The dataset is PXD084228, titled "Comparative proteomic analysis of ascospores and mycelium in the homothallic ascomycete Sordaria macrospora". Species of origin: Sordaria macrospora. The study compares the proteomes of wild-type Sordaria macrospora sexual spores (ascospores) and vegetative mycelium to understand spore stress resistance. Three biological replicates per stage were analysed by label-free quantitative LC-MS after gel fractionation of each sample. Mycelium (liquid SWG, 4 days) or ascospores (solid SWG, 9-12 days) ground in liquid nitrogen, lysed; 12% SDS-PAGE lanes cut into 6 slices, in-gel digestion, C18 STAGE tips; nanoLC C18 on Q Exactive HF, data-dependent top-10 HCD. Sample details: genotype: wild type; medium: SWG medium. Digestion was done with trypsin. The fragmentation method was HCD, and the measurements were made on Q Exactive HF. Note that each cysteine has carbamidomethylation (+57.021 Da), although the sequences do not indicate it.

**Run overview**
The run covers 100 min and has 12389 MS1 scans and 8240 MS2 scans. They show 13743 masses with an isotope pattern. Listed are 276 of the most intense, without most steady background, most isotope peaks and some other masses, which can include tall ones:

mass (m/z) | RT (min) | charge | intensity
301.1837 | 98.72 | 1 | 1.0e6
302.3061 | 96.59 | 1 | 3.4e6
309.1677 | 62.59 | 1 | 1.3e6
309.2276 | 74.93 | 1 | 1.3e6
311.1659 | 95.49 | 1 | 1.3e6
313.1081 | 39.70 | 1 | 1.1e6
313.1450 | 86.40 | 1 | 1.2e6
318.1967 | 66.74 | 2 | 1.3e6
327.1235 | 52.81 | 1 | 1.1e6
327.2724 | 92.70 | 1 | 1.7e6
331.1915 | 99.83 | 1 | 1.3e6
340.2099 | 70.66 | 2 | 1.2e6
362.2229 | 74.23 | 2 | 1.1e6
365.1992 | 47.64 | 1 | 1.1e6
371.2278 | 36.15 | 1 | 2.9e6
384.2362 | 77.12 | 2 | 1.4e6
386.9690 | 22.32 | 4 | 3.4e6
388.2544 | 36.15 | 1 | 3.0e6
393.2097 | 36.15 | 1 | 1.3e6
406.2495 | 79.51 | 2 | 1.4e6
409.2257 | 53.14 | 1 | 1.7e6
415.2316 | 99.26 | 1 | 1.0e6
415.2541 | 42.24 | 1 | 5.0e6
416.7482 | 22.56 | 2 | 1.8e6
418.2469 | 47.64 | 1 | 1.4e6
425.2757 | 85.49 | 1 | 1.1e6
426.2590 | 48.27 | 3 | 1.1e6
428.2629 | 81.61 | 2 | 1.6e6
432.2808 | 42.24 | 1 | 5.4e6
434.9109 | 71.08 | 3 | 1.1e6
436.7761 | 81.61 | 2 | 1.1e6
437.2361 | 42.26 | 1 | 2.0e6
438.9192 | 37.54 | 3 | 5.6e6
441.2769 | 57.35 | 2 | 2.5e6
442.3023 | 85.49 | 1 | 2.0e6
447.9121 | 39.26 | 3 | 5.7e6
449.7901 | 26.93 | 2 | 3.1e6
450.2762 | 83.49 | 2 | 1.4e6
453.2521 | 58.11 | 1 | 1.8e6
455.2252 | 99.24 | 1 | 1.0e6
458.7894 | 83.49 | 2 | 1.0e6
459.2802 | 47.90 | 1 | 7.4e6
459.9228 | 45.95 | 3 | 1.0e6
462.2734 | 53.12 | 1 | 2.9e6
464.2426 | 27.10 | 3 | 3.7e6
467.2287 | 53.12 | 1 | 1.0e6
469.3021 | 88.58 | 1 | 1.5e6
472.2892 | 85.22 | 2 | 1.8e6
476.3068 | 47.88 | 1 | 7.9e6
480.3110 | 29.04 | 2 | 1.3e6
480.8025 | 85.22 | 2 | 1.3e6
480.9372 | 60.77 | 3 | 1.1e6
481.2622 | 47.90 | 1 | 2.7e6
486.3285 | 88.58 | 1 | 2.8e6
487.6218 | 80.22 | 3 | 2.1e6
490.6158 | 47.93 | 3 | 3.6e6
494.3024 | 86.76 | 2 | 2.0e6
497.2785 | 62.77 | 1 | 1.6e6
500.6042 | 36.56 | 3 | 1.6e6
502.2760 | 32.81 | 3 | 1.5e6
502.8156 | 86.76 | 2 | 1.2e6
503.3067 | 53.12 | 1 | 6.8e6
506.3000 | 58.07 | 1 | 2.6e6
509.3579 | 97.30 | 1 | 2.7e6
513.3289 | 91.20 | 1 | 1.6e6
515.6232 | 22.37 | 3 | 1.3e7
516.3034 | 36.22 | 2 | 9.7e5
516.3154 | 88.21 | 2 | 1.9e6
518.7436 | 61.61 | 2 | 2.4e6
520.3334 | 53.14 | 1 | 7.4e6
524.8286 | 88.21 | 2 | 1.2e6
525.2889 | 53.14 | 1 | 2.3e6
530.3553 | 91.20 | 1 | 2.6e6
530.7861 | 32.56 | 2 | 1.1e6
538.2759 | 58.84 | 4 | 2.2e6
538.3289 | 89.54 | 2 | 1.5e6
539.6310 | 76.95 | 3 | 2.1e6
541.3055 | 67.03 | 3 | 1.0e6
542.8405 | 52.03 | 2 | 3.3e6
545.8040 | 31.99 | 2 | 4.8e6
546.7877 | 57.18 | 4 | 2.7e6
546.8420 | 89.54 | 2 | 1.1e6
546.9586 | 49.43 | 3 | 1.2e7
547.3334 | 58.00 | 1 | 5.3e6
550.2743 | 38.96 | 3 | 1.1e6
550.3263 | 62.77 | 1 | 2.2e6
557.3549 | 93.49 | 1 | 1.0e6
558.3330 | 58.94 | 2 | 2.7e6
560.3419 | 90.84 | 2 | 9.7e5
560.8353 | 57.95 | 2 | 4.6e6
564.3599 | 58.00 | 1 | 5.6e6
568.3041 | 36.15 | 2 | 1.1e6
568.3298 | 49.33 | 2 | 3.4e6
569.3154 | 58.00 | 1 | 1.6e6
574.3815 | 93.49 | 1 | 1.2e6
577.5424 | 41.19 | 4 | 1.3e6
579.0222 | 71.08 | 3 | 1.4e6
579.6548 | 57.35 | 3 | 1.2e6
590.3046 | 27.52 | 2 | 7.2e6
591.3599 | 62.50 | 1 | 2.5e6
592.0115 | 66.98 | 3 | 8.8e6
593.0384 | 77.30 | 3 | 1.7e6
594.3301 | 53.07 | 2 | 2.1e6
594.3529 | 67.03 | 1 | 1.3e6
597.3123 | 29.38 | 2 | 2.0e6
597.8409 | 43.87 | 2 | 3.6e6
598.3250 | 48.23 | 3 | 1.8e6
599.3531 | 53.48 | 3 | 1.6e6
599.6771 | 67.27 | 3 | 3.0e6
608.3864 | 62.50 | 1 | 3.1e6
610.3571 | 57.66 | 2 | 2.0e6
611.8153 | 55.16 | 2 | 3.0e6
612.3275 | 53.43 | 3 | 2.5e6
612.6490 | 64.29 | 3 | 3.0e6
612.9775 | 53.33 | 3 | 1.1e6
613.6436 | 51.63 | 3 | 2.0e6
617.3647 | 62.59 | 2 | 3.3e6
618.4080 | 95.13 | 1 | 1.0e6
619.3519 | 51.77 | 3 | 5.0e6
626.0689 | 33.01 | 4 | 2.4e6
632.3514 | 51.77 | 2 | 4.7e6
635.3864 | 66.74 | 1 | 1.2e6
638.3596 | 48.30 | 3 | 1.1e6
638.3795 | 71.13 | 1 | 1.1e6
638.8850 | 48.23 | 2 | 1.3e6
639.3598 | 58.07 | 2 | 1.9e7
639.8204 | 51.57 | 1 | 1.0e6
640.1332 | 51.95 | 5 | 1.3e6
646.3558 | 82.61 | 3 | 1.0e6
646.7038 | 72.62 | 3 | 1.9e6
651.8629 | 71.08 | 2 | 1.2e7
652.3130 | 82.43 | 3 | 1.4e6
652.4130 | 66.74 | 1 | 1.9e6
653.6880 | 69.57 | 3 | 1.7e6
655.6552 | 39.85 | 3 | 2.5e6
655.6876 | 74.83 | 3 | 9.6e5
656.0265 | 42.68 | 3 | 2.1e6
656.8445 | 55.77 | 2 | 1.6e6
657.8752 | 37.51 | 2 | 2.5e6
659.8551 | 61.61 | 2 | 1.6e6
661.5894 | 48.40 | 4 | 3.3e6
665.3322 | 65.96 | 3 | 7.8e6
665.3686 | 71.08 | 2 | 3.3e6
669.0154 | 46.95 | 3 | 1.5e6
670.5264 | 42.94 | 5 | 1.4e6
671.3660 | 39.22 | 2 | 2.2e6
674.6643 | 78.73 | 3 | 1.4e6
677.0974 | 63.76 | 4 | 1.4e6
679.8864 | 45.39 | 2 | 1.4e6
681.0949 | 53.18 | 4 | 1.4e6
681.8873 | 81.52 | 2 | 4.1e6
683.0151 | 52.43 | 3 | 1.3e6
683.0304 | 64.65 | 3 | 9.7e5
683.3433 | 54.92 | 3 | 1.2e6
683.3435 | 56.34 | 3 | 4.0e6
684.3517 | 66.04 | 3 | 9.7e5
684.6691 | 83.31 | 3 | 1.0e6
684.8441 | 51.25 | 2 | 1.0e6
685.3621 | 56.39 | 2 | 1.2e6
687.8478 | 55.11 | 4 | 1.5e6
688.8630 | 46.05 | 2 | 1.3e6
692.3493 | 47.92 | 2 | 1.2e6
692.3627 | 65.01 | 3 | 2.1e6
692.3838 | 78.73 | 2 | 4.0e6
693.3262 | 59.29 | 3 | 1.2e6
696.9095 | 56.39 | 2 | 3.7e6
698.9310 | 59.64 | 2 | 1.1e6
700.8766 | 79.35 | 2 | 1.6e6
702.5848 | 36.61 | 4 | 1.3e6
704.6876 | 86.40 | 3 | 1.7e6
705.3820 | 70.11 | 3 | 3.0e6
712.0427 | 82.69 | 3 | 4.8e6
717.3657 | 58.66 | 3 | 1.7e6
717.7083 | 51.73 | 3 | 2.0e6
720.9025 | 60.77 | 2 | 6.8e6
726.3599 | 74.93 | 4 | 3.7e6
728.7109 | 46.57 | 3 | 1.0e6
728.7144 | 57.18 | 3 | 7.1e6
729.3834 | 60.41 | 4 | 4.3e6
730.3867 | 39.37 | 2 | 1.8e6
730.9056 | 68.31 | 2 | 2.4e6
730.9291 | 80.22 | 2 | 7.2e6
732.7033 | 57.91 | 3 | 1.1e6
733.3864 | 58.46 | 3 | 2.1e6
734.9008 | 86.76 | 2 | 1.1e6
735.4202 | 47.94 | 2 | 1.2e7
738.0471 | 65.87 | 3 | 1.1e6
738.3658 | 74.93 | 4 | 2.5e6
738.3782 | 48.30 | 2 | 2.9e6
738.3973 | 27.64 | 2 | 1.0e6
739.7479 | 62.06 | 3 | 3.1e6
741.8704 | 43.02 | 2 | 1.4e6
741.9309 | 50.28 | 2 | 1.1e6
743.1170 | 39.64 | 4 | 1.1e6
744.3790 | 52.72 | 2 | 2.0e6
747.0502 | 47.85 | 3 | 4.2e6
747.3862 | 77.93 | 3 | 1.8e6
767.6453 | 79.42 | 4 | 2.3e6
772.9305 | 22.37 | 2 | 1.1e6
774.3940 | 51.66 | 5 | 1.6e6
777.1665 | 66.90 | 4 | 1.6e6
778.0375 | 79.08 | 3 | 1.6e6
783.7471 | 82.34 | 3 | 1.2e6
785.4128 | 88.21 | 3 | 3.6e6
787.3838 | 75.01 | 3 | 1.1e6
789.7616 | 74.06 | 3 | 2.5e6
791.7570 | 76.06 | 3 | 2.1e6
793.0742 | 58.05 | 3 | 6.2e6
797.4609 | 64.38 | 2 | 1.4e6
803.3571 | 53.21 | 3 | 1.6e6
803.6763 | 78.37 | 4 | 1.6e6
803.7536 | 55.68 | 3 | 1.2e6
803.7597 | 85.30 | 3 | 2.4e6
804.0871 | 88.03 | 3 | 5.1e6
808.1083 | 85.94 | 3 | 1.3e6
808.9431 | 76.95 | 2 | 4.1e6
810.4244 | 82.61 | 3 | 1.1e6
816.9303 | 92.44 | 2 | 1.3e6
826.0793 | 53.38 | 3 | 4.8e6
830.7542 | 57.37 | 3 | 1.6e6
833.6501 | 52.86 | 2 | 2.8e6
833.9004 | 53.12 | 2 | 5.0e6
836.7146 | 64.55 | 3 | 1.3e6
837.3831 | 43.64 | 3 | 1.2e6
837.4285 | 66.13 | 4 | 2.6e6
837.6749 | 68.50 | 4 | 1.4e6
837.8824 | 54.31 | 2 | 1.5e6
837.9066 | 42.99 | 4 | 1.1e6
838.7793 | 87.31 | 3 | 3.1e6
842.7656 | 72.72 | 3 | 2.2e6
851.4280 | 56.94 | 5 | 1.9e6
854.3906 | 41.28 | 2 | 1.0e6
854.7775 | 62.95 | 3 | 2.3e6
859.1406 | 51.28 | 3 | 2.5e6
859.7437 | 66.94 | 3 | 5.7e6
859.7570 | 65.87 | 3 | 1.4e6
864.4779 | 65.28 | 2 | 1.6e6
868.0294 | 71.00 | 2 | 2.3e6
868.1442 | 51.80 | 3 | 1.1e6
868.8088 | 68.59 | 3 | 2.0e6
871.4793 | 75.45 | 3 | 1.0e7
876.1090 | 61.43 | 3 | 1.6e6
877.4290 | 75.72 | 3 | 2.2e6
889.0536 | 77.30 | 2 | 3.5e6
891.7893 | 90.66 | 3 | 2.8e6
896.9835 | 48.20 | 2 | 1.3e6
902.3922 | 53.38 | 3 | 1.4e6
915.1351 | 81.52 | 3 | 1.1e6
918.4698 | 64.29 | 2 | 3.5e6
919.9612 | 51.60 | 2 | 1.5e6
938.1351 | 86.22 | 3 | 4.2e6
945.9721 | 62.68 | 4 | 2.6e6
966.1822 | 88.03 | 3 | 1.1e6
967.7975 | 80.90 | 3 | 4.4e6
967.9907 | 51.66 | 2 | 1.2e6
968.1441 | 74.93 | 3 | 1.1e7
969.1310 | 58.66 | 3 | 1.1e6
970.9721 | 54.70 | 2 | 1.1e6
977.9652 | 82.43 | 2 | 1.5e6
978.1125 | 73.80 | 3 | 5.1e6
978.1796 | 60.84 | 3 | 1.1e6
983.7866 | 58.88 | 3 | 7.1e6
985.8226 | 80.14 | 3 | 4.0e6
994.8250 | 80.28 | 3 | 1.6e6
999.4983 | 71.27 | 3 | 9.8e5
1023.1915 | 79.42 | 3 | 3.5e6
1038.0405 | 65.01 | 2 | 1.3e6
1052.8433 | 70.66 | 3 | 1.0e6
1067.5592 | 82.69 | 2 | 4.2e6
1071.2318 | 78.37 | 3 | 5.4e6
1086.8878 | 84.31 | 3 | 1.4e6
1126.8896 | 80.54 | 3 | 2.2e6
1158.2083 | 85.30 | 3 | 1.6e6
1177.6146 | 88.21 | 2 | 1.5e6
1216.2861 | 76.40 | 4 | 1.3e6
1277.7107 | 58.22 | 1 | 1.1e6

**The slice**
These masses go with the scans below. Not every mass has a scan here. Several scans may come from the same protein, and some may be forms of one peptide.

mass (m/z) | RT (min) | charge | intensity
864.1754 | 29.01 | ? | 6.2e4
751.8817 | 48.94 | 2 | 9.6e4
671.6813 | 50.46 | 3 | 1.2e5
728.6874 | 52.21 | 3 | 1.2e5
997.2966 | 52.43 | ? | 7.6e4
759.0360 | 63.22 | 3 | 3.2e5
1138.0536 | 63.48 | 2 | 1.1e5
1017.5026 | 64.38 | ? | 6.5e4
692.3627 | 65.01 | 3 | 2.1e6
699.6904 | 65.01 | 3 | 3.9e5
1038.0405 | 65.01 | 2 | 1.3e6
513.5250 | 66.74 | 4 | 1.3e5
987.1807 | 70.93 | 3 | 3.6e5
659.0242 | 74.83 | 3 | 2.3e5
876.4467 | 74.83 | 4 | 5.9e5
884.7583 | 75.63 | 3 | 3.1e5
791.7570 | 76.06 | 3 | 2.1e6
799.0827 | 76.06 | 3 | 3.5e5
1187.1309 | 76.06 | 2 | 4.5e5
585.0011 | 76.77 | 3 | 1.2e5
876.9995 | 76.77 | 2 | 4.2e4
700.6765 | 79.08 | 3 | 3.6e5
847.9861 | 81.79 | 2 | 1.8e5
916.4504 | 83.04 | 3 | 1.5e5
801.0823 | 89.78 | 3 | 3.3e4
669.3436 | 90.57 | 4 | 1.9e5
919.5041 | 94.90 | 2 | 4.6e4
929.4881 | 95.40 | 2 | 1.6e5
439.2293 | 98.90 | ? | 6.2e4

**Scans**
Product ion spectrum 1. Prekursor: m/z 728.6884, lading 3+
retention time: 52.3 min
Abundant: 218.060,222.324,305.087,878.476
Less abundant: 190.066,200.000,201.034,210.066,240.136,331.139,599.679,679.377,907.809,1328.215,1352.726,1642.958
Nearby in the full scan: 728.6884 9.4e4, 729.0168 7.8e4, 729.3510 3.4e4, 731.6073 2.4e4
Rank 1: GCLM[Oxidation]GGIHGM[Oxidation]FLAQYEVLR
Confidence: tentative, 60%
Source protein: Ketol-acid reductoisomerase, mitochondrial (SMACR_03111, A0A8S8ZUD5), if the peptide is right
Assigned peaks:
a2	190.066
b2	218.060
b3	331.139
y5	679.377
y7	878.476

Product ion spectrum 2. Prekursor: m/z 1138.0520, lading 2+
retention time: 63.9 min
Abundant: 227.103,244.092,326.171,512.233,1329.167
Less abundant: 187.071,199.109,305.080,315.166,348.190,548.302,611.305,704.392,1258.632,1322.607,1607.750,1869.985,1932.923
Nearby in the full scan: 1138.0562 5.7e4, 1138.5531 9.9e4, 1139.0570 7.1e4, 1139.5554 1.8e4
Rank 1: GEGVPEVGEVWGVEM[Oxidation]GVSLGSGK
Confidence: good, 90%
Source protein: Curved DNA-binding protein (SMACR_01860, A0A8S8ZYR5)
Assigned peaks:
b2	187.071
b3	244.092
int. LGSG	315.166
int. VPE	326.171
y4	348.190
int. PEVGE	512.233
y6	548.302
int. PEVGEV	611.305
y8	704.392
y13-CH4SO	1258.632
y19	1932.923

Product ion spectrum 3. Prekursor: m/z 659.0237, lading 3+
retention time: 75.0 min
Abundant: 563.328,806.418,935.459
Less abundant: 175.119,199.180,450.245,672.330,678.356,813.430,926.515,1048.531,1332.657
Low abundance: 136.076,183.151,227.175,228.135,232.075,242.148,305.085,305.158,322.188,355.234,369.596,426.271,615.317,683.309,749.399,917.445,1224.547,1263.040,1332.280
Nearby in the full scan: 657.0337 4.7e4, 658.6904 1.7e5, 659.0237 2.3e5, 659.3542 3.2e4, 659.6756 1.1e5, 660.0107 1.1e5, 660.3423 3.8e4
Rank 1: LLQACLNLLEGADIQFR at M+1
Confidence: firm, 99%
Source protein: ATP phosphoribosyltransferase (SMACR_02770, A0A8S8ZZE3)
Assigned peaks:
y1	175.119
a2	199.180
b2	227.175
int. LN	228.135
int. AC	232.075
int. LQ	242.148
y2-NH3	305.158
y2	322.188
b3	355.234
b4	426.271
y3	450.245
y4	563.328
y5	678.356
y6	749.399
y7	806.418
b7	813.430
y8-H2O	917.445
b8	926.515
y8	935.459
y9	1048.531

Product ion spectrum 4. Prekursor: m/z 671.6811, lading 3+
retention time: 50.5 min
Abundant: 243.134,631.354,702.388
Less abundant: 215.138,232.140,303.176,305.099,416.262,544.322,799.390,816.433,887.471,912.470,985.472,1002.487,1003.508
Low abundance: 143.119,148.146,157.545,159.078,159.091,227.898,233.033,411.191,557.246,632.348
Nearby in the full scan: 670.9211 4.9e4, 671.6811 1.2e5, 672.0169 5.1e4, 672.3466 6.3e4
Rank 1: LELEQEGLVDANASQLAGR
Confidence: firm, 99%
Source protein: ATP phosphoribosyltransferase (SMACR_02770, A0A8S8ZZE3)
Assigned peaks:
int. AS	159.078
a2	215.138
y2	232.140
b2	243.134
y3	303.176
y4	416.262
y5	544.322
y6	631.354
y7	702.388
b7	799.390
y8	816.433
y9	887.471
b8	912.470
y10-NH3	985.472
y10	1002.487

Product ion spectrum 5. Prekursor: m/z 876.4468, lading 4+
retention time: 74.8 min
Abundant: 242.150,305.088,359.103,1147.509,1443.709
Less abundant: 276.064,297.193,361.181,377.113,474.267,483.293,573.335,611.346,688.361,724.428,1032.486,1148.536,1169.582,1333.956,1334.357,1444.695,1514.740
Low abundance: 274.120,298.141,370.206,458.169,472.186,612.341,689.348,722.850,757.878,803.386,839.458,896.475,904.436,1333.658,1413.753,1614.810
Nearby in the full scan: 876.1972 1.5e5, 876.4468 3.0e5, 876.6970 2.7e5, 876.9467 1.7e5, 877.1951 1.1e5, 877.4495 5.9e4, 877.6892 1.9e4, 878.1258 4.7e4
Rank 1: IQLGAQIDGFGSIICDTVVAPAKDQTDDVIEGR at M+1
Confidence: firm, 99%
Source protein: Curved DNA-binding protein (SMACR_01860, A0A8S8ZYR5)
Assigned peaks:
b2	242.150
int. IC	274.120
int. CD	276.064
int. PAK	297.193
int. CDT-H2O	359.103
y3	361.181
int. QLGA	370.206
int. CDT	377.113
y4	474.267
b5	483.293
y5	573.335
b6	611.346
y6	688.361
b7	724.428
y14 2+	757.878
y7	803.386
b8	839.458
b9	896.475
y8	904.436
y9	1032.486
y10	1147.509
b12-H2O	1169.582
b14	1413.753
y13	1443.709
y14	1514.740

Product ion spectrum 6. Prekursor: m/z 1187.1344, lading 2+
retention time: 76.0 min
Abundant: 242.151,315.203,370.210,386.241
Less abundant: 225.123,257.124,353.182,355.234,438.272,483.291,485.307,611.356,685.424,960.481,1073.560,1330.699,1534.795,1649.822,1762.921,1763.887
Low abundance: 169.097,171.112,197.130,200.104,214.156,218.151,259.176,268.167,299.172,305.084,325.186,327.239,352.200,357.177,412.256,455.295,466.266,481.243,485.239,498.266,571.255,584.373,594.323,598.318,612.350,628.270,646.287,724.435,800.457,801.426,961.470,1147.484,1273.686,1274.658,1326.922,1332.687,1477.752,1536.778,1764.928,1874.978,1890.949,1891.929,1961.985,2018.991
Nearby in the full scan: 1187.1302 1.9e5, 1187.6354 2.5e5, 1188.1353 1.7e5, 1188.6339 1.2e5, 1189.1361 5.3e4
Rank 1: IQLGAQIDGFGSIICDTVVAPAK
Confidence: firm, 99%
Source protein: Curved DNA-binding protein (SMACR_01860, A0A8S8ZYR5)
Assigned peaks:
int. AP	169.097
int. LG	171.112
int. AQ	200.104
a2	214.156
y2	218.151
b2-NH3	225.123
b2	242.151
int. GAQ	257.124
int. VAP	268.167
int. QLG	299.172
y3	315.203
a3	327.239
b3	355.234
int. QID	357.177
int. QLGA	370.210
y4	386.241
b4	412.256
a5	455.295
b5-NH3	466.266
b5	483.291
y5	485.307
y6	584.373
b6-NH3	594.323
b6	611.356
y7	685.424
b7	724.435
y8	800.457
y9	960.481
y10	1073.560
y12	1273.686
y13	1330.699
y14	1477.752
y15	1534.795
y16	1649.822
y17	1762.921
y18	1890.949
y19	1961.985
y20	2018.991

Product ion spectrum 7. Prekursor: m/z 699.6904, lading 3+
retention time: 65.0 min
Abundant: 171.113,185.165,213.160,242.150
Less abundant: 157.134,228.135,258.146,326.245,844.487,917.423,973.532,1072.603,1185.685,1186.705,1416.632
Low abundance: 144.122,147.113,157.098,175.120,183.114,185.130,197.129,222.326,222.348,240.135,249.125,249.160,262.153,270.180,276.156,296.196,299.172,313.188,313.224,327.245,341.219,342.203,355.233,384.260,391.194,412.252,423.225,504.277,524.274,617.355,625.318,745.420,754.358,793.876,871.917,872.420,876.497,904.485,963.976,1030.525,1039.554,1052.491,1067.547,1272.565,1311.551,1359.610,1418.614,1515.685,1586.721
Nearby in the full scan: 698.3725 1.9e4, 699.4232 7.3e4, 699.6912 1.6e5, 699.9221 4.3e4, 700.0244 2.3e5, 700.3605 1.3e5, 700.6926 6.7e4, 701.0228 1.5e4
Rank 1: unidentified

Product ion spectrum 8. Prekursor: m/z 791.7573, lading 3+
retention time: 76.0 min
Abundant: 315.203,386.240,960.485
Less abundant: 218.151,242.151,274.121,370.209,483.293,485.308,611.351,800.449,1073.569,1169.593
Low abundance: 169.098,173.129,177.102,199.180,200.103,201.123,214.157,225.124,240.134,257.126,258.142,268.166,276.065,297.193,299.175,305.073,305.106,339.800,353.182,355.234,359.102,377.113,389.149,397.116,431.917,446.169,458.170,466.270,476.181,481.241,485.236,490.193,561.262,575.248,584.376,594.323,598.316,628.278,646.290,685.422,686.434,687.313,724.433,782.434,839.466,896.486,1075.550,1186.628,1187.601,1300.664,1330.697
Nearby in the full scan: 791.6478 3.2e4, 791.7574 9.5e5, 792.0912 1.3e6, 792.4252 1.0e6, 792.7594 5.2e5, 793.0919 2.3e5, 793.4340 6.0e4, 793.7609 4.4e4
The same neutral mass as scan 6, in a different charge state and at about the same time. Recurring here: that scan's y4, y5, y6, y7, y8, y9, y10 and y13.
Rank 1: IQLGAQIDGFGSIICDTVVAPAK
Confidence: firm, 99%
Source protein: Curved DNA-binding protein (SMACR_01860, A0A8S8ZYR5)
Assigned peaks:
int. AP	169.098
int. AQ	200.103
y2-NH3	201.123
a2	214.157
y2	218.151
b2-NH3	225.124
int. APA	240.134
b2	242.151
int. GAQ	257.126
int. GSI	258.142
int. VAP	268.166
int. IC	274.121
int. CD	276.065
y3-H2O	297.193
y3	315.203
b3	355.234
int. CDT-H2O	359.102
int. QLGA	370.209
int. CDT	377.113
y4	386.240
int. ICD	389.149
b5-NH3	466.270
int. CDTV	476.181
b5	483.293
y5	485.308
int. ICDT	490.193
y6	584.376
b6-NH3	594.323
b6	611.351
y7	685.422
b7	724.433
y8-H2O	782.434
y8	800.449
b8	839.466
b9	896.486
y9	960.485
y10	1073.569
b12-H2O	1169.593
y11	1186.628
b12	1187.601
y13	1330.697

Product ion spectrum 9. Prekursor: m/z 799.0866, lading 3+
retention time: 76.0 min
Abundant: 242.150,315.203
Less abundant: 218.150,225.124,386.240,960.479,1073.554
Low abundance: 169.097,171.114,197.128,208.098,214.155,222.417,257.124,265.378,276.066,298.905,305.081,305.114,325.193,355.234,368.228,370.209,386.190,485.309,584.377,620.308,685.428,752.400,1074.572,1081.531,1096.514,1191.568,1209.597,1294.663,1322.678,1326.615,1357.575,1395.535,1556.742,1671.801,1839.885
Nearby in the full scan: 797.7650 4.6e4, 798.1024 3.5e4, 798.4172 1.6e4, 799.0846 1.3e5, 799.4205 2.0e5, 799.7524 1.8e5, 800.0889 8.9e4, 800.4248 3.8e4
Compared with scan 6, the neutral mass is about 21.98 Da heavier. The peaks in common include scan 6's b3, y2, y3, y4, y5, y6, y7 and y9. Shifted by that mass: scan 6's y16 to 1671.801.
Rank 1: IQLGAQIDGFGSIICDTVVAPAK + a sodium ion in place of a proton (+21.982 Da) (site open)
Confidence: good, 90%
Source protein: Curved DNA-binding protein (SMACR_01860, A0A8S8ZYR5)
Assigned peaks:
int. AP	169.097
int. LG	171.114
a2	214.155
y2	218.150
b2-NH3	225.124
b2	242.150
int. GAQ	257.124
int. CD	276.066
y3	315.203
b3	355.234
y4-H2O	368.228
int. QLGA	370.209
y4	386.240
y5	485.309
y6	584.377
y7	685.428
y9	960.479
b12-H2O	1191.568
b12	1209.597
b13	1322.678
y16	1671.801

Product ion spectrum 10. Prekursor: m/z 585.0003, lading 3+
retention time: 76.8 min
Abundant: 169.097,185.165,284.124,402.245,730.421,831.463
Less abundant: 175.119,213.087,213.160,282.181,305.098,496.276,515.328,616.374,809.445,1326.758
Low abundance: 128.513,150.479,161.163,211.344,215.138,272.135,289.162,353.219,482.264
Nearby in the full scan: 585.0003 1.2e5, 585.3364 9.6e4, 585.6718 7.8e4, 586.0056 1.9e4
Rank 1: LVDPAIAEITNTILNR
Confidence: firm, 99%
Source protein: Uncharacterized protein (SMACR_08024, A0A8S8ZP61)
Assigned peaks:
int. PA	169.097
y1	175.119
a2	185.165
int. DP	213.087
b2	213.160
int. IT	215.138
y2-NH3	272.135
int. PAI	282.181
int. DPA	284.124
y2	289.162
int. PAIA	353.219
y3	402.245
int. PAIAE	482.264
b5	496.276
y4	515.328
y5	616.374
y6	730.421
b8	809.445
y7	831.463

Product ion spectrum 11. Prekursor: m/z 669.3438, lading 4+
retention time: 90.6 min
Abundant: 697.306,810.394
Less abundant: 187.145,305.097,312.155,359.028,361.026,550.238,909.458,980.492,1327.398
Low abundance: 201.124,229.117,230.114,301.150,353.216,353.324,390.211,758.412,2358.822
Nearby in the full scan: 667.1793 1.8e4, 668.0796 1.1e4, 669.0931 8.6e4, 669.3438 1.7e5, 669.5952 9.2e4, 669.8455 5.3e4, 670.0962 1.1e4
Rank 1: unidentified

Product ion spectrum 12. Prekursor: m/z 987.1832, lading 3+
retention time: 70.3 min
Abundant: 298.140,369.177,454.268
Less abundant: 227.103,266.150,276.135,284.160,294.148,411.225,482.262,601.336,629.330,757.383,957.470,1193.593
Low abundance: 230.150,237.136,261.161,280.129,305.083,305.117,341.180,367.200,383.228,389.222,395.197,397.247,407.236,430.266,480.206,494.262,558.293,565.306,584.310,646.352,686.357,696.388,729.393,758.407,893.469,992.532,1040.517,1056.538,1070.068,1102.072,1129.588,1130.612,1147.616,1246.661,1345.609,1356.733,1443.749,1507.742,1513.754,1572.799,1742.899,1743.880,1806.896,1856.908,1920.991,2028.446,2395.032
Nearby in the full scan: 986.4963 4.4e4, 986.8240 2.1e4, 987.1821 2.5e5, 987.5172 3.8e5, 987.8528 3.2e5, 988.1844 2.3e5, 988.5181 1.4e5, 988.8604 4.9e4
Rank 1: APEALFQPSVLGLESGGIHVTTFNSIM[Oxidation]K
Confidence: good, 90%
Source protein: Actin (SMACR_04416, A0A8S8ZT67)
Assigned peaks:
int. PE	227.103
y2-CH4SO	230.150
int. HV	237.136
int. LF	261.161
int. PSV-H2O	266.150
y2-H2O	276.135
b3-H2O	280.129
int. PSV	284.160
y2	294.148
b3	298.140
a4	341.180
b4	369.177
y3-H2O	389.222
int. PSVL	397.247
y3	407.236
int. PEAL	411.225
y4-CH4SO	430.266
a5	454.268
b5	482.262
y4	494.262
int. PEALF	558.293
a6	601.336
b6	629.330
a7	729.393
b7	757.383
y8-CH4SO	893.469
y8	957.470
y9	1056.538
y21-CH4SO 2+	1070.068
y21 2+	1102.072
y10	1193.593
y13-CH4SO	1356.733
y14-CH4SO	1443.749
y14	1507.742
y15-CH4SO	1572.799
y17-CH4SO	1742.899
y17	1806.896

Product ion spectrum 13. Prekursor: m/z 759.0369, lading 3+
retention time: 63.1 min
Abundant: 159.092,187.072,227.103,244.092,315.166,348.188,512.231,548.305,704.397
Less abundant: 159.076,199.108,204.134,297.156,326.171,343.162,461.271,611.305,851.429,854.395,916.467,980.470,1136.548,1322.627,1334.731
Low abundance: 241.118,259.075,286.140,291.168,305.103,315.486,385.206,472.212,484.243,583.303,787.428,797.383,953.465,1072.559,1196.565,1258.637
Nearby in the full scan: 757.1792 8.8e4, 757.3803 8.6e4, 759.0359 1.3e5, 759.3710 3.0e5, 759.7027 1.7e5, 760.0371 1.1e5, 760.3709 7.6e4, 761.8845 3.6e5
The same neutral mass as scan 2, at another charge. Recurring here: scan 2's b2, b3, y4, y6 and y8.
Rank 1: GEGVPEVGEVWGVEM[Oxidation]GVSLGSGK
Confidence: firm, 99%
Source protein: Curved DNA-binding protein (SMACR_01860, A0A8S8ZYR5)
Assigned peaks:
a2	159.076
Imm-W	159.092
b2	187.072
int. PE-CO	199.108
y2	204.134
int. PE	227.103
b3	244.092
int. EGV	286.140
y3	291.168
a4	315.166
int. VPE	326.171
b4	343.162
y4	348.188
int. VGEV	385.206
y5	461.271
y6	548.305
int. PEVGEV	611.305
y8	704.397
y9-CH4SO	787.428
y9	851.429
b9	854.395
b10	953.465
y10	980.470
y12-CH4SO	1072.559
y12	1136.548
b12	1196.565
y13-CH4SO	1258.637
y13	1322.627

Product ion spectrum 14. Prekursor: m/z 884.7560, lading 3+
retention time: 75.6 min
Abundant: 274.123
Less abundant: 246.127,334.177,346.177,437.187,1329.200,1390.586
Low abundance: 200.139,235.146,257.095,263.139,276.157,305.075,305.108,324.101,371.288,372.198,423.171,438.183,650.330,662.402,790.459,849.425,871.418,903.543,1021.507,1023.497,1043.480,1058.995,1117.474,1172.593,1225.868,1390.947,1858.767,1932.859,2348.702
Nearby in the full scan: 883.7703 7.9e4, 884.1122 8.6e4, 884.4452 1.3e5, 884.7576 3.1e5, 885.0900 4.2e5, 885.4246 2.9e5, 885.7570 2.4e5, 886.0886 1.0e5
Rank 1: LCYVALDFEQEIQTAAQSSSLEK plus a sodium ion in place of a proton (+21.982 Da), site not determined
Confidence: tentative, 40%
Source protein: Actin (SMACR_04416, A0A8S8ZT67), if the peptide is right
Assigned peaks:
a2	246.127
int. YV	263.139
b2	274.123
y2	276.157
int. CY	324.101
b3	437.187
y6	650.330
y8	849.425
y10	1021.507
y19 2+	1058.995
b11	1390.586
y17	1932.859

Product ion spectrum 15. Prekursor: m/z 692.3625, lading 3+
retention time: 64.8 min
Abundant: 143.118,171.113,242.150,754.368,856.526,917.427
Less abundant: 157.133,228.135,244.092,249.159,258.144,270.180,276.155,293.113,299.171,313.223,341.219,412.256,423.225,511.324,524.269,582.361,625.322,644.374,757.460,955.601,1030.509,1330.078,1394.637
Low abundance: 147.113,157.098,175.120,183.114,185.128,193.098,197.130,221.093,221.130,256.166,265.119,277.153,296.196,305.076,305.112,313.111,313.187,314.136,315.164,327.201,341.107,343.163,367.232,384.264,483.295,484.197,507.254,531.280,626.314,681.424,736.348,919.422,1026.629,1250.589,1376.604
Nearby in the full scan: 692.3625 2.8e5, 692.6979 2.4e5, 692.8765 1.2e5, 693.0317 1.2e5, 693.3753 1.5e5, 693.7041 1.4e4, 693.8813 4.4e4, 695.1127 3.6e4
Rank 1: AVALGVAVGSGYLYETTFEK
Confidence: firm, 99%
Source protein: Ketol-acid reductoisomerase, mitochondrial (SMACR_03111, A0A8S8ZUD5)
Assigned peaks:
a2	143.118
y1	147.113
int. GV	157.098
int. AL-CO	157.133
b2	171.113
int. AL	185.128
int. GY-CO	193.098
int. GY	221.093
int. GVA	228.135
b3	242.150
int. YL-CO	249.159
y2-H2O	258.144
int. YE-CO	265.119
int. LGV	270.180
y2	276.155
int. YL	277.153
int. YE	293.113
int. AVGS	315.164
int. GVAV	327.201
int. VALG	341.219
a5	384.264
b5	412.256
y3	423.225
y4-NH3	507.254
b6	511.324
y4	524.269
b7	582.361
y5	625.322
b8	681.424
y6-H2O	736.348
y6	754.368
y7	917.427
y8	1030.509
y10	1250.589
y12	1394.637

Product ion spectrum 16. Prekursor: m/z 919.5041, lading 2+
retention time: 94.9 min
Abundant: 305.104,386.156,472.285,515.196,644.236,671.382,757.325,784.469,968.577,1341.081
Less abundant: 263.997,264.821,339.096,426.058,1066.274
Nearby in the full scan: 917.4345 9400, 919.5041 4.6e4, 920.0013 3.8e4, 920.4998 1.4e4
Rank 1: [Formyl]-IEDEEILAILAQPLSR
Confidence: good, 90%
Source protein: Curved DNA-binding protein (SMACR_01860, A0A8S8ZYR5)
Assigned peaks:
b3	386.156
y4	472.285
b4	515.196
b5	644.236
y6	671.382
b6	757.325
y7	784.469
y9	968.577

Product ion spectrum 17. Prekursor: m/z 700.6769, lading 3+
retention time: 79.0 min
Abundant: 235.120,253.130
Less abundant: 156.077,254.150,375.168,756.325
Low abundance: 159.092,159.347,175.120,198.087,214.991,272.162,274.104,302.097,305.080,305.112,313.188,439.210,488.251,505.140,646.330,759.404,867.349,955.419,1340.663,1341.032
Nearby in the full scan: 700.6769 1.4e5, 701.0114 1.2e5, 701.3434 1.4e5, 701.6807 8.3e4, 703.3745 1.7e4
Rank 1: GTIIM[Oxidation]NLLSDAAQSETWPH
Confidence: good, 90%
Source protein: Ketol-acid reductoisomerase, mitochondrial (SMACR_03111, A0A8S8ZUD5)
Assigned peaks:
y1	156.077
Imm-W	159.092
y2-H2O	235.120
y2	253.130
b3-H2O	254.150
b3	272.162
int. SDA	274.104
int. IM[Oxidation]N	375.168
y3	439.210
int. IIM[Oxidation]N	488.251
b6	646.330
y6	756.325
b7	759.404
y7-NH3	867.349
y8	955.419

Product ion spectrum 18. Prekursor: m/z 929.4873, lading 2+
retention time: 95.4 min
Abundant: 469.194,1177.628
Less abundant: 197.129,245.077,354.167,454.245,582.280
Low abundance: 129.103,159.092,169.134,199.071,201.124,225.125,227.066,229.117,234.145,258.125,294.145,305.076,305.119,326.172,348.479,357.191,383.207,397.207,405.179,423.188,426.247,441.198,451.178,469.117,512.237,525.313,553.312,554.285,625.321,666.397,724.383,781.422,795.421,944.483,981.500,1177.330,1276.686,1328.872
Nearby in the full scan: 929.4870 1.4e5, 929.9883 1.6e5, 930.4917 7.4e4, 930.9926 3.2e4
Rank 1: [Gln->pyro-Glu]-QLEDLVPVWAVLDYSK
Confidence: firm, 99%
Source protein: ACT domain-containing protein (SMACR_02388, A0A8S8ZRP7)
Assigned peaks:
y1-H2O	129.103
Imm-W	159.092
a2	197.129
int. DL-CO	201.124
b2	225.125
int. ED-H2O	227.066
int. DL	229.117
y2	234.145
int. ED	245.077
int. WA	258.125
a3	326.172
b3	354.167
int. VWA	357.191
int. PVW	383.207
y3	397.207
a4	441.198
b4-H2O	451.178
int. PVWA	454.245
b4	469.194
y4	512.237
int. PVWAV	553.312
a5	554.285
b5	582.280
y5	625.321
int. PVWAVL	666.397
y6	724.383
y7	795.421
y8	981.500
y10	1177.628
y11	1276.686

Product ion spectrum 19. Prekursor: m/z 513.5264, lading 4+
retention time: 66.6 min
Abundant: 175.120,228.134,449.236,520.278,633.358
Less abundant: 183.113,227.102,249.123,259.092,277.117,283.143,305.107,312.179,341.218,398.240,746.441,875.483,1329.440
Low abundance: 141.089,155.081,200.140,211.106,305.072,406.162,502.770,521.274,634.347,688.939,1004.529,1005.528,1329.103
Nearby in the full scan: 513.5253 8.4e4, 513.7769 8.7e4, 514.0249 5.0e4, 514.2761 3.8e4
Rank 1: INILGPEYFEELLAHHR
Confidence: firm, 99%
Source protein: ACT domain-containing protein (SMACR_02388, A0A8S8ZRP7)
Assigned peaks:
int. GP	155.081
y1	175.120
a2	200.140
b2-NH3	211.106
int. PE	227.102
b2	228.134
int. FE-CO	249.123
int. EE	259.092
int. FE	277.117
y2	312.179
b3	341.218
int. NILG	398.240
int. FEE	406.162
y3	449.236
y8 2+	502.770
y4	520.278
y5	633.358
y6	746.441
y7	875.483
y8	1004.529
y8 isotope	1005.528

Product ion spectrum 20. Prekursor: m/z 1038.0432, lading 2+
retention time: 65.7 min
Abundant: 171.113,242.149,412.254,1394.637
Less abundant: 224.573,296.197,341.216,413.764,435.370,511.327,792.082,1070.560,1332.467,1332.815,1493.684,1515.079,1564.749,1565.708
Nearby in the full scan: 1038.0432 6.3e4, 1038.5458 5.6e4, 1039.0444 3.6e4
The same neutral mass as scan 15, in a different charge state. The peaks in common include scan 15's b2, b3, b5, b6 and y12.
Rank 1: AVALGVAVGSGYLYETTFEK
Confidence: good, 90%
Source protein: Ketol-acid reductoisomerase, mitochondrial (SMACR_03111, A0A8S8ZUD5)
Assigned peaks:
b2	171.113
b3	242.149
int. VALG	341.216
b5	412.254
b6	511.327
y12	1394.637
y14	1564.749

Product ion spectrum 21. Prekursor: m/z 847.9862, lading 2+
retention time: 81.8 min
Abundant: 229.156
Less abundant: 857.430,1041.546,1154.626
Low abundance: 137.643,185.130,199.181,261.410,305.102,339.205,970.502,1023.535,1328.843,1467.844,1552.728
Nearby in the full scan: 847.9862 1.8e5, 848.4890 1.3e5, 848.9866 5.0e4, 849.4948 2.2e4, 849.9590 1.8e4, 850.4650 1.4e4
Rank 1: KIEDEEILAILAQPL
Confidence: good, 90%
Source protein: Curved DNA-binding protein (SMACR_01860, A0A8S8ZYR5)
Assigned peaks:
int. LA	185.130
y2	229.156
y3-H2O	339.205
b7	857.430
b8	970.502
b9-H2O	1023.535
b9	1041.546
b10	1154.626

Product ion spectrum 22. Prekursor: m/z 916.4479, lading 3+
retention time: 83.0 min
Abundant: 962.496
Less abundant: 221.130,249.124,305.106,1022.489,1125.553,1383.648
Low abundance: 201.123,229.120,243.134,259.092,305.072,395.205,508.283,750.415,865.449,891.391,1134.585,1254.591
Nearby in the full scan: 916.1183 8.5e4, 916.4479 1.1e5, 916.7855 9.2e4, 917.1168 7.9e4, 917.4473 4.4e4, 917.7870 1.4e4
Rank 1: TFVSCVSQILEVEEYPDEILYGR at M+1
Confidence: good, 90%
Source protein: Uncharacterized protein (SMACR_08024, A0A8S8ZP61)
Assigned peaks:
int. EV-CO	201.123
a2	221.130
int. EV	229.120
int. LE	243.134
b2	249.124
int. EE	259.092
y3	395.205
y4	508.283
y6	750.415
y7	865.449
b8-H2O	891.391
y8	962.496
b9	1022.489
y9	1125.553
y10	1254.591
y11	1383.648

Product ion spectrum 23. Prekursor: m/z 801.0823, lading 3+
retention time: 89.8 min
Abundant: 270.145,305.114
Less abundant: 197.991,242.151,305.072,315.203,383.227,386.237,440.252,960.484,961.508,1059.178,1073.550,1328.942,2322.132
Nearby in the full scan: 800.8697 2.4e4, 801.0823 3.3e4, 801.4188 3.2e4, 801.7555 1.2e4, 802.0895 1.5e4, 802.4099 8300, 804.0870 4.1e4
Rank 1: [Formyl]-IQLGAQIDGFGSIICDTVVAPAK
Confidence: tentative, 40%
Source protein: Curved DNA-binding protein (SMACR_01860, A0A8S8ZYR5), if the peptide is right
Assigned peaks:
a2	242.151
b2	270.145
y3	315.203
b3	383.227
y4	386.237
b4	440.252
y9	960.484

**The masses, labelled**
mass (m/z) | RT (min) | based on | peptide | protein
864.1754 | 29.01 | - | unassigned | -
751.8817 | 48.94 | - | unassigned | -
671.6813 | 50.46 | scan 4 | LELEQEGLVDANASQLAGR | ATP phosphoribosyltransferase (A0A8S8ZZE3)
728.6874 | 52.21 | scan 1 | GCLM[Oxidation]GGIHGM[Oxidation]FLAQYEVLR (uncertain) | Ketol-acid reductoisomerase, mitochondrial (A0A8S8ZUD5), if the peptide is right
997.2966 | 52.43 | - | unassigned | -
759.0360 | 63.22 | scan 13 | GEGVPEVGEVWGVEM[Oxidation]GVSLGSGK | Curved DNA-binding protein (A0A8S8ZYR5)
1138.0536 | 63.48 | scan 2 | GEGVPEVGEVWGVEM[Oxidation]GVSLGSGK | Curved DNA-binding protein (A0A8S8ZYR5)
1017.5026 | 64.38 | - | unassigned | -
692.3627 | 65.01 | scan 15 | AVALGVAVGSGYLYETTFEK | Ketol-acid reductoisomerase, mitochondrial (A0A8S8ZUD5)
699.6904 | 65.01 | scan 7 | unassigned | -
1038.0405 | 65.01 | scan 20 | AVALGVAVGSGYLYETTFEK | Ketol-acid reductoisomerase, mitochondrial (A0A8S8ZUD5)
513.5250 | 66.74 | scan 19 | INILGPEYFEELLAHHR | ACT domain-containing protein (A0A8S8ZRP7)
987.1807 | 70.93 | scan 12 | APEALFQPSVLGLESGGIHVTTFNSIM[Oxidation]K | Actin (A0A8S8ZT67)
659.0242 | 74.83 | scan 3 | LLQACLNLLEGADIQFR at M+1 | ATP phosphoribosyltransferase (A0A8S8ZZE3)
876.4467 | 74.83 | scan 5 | IQLGAQIDGFGSIICDTVVAPAKDQTDDVIEGR at M+1 | Curved DNA-binding protein (A0A8S8ZYR5)
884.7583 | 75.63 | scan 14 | LCYVALDFEQEIQTAAQSSSLEK with a sodium ion in place of a proton (+21.982 Da) (unlocalised) (only a guess) | Actin (A0A8S8ZT67), if the peptide is right
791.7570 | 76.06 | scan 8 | IQLGAQIDGFGSIICDTVVAPAK | Curved DNA-binding protein (A0A8S8ZYR5)
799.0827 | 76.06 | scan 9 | IQLGAQIDGFGSIICDTVVAPAK plus a sodium ion in place of a proton (+21.982 Da), site not determined | Curved DNA-binding protein (A0A8S8ZYR5)
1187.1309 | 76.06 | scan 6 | IQLGAQIDGFGSIICDTVVAPAK | Curved DNA-binding protein (A0A8S8ZYR5)
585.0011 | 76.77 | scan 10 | LVDPAIAEITNTILNR | Uncharacterized protein (A0A8S8ZP61)
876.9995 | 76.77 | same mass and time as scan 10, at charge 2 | LVDPAIAEITNTILNR | Uncharacterized protein (A0A8S8ZP61)
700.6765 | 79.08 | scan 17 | GTIIM[Oxidation]NLLSDAAQSETWPH | Ketol-acid reductoisomerase, mitochondrial (A0A8S8ZUD5)
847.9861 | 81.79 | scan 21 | KIEDEEILAILAQPL | Curved DNA-binding protein (A0A8S8ZYR5)
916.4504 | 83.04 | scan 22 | TFVSCVSQILEVEEYPDEILYGR at M+1 | Uncharacterized protein (A0A8S8ZP61)
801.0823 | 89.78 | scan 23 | [Formyl]-IQLGAQIDGFGSIICDTVVAPAK (only a guess) | Curved DNA-binding protein (A0A8S8ZYR5), if the peptide is right
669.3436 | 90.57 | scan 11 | unassigned | -
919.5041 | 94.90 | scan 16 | [Formyl]-IEDEEILAILAQPLSR | Curved DNA-binding protein (A0A8S8ZYR5)
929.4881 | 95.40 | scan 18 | [Gln->pyro-Glu]-QLEDLVPVWAVLDYSK | ACT domain-containing protein (A0A8S8ZRP7)
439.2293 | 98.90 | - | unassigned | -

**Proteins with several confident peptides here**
- Scans 2, 5, 6, 8, 9, 13, 16 and 21: 5 peptides of Curved DNA-binding protein (SMACR_01860, A0A8S8ZYR5). These scans cover residues 112-144, 236-258 and 370-386 of its 410 residues. Scan 23 may belong here too.
- Scans 3 and 4: 2 peptides of ATP phosphoribosyltransferase (SMACR_02770, A0A8S8ZZE3). These scans cover residues 21-37 and 163-181 of its 337 residues.
- Scans 10 and 22: 2 peptides of Uncharacterized protein (SMACR_08024, A0A8S8ZP61). These scans cover residues 129-151 and 171-186 of its 384 residues.
- Scans 15, 17 and 20: 2 peptides of Ketol-acid reductoisomerase, mitochondrial (SMACR_03111, A0A8S8ZUD5). These scans cover residues 143-161 and 236-255 of its 401 residues. Scan 1 may belong here too.
- Scans 18 and 19: 2 peptides of ACT domain-containing protein (SMACR_02388, A0A8S8ZRP7). These scans cover residues 141-156 and 169-185 of its 318 residues.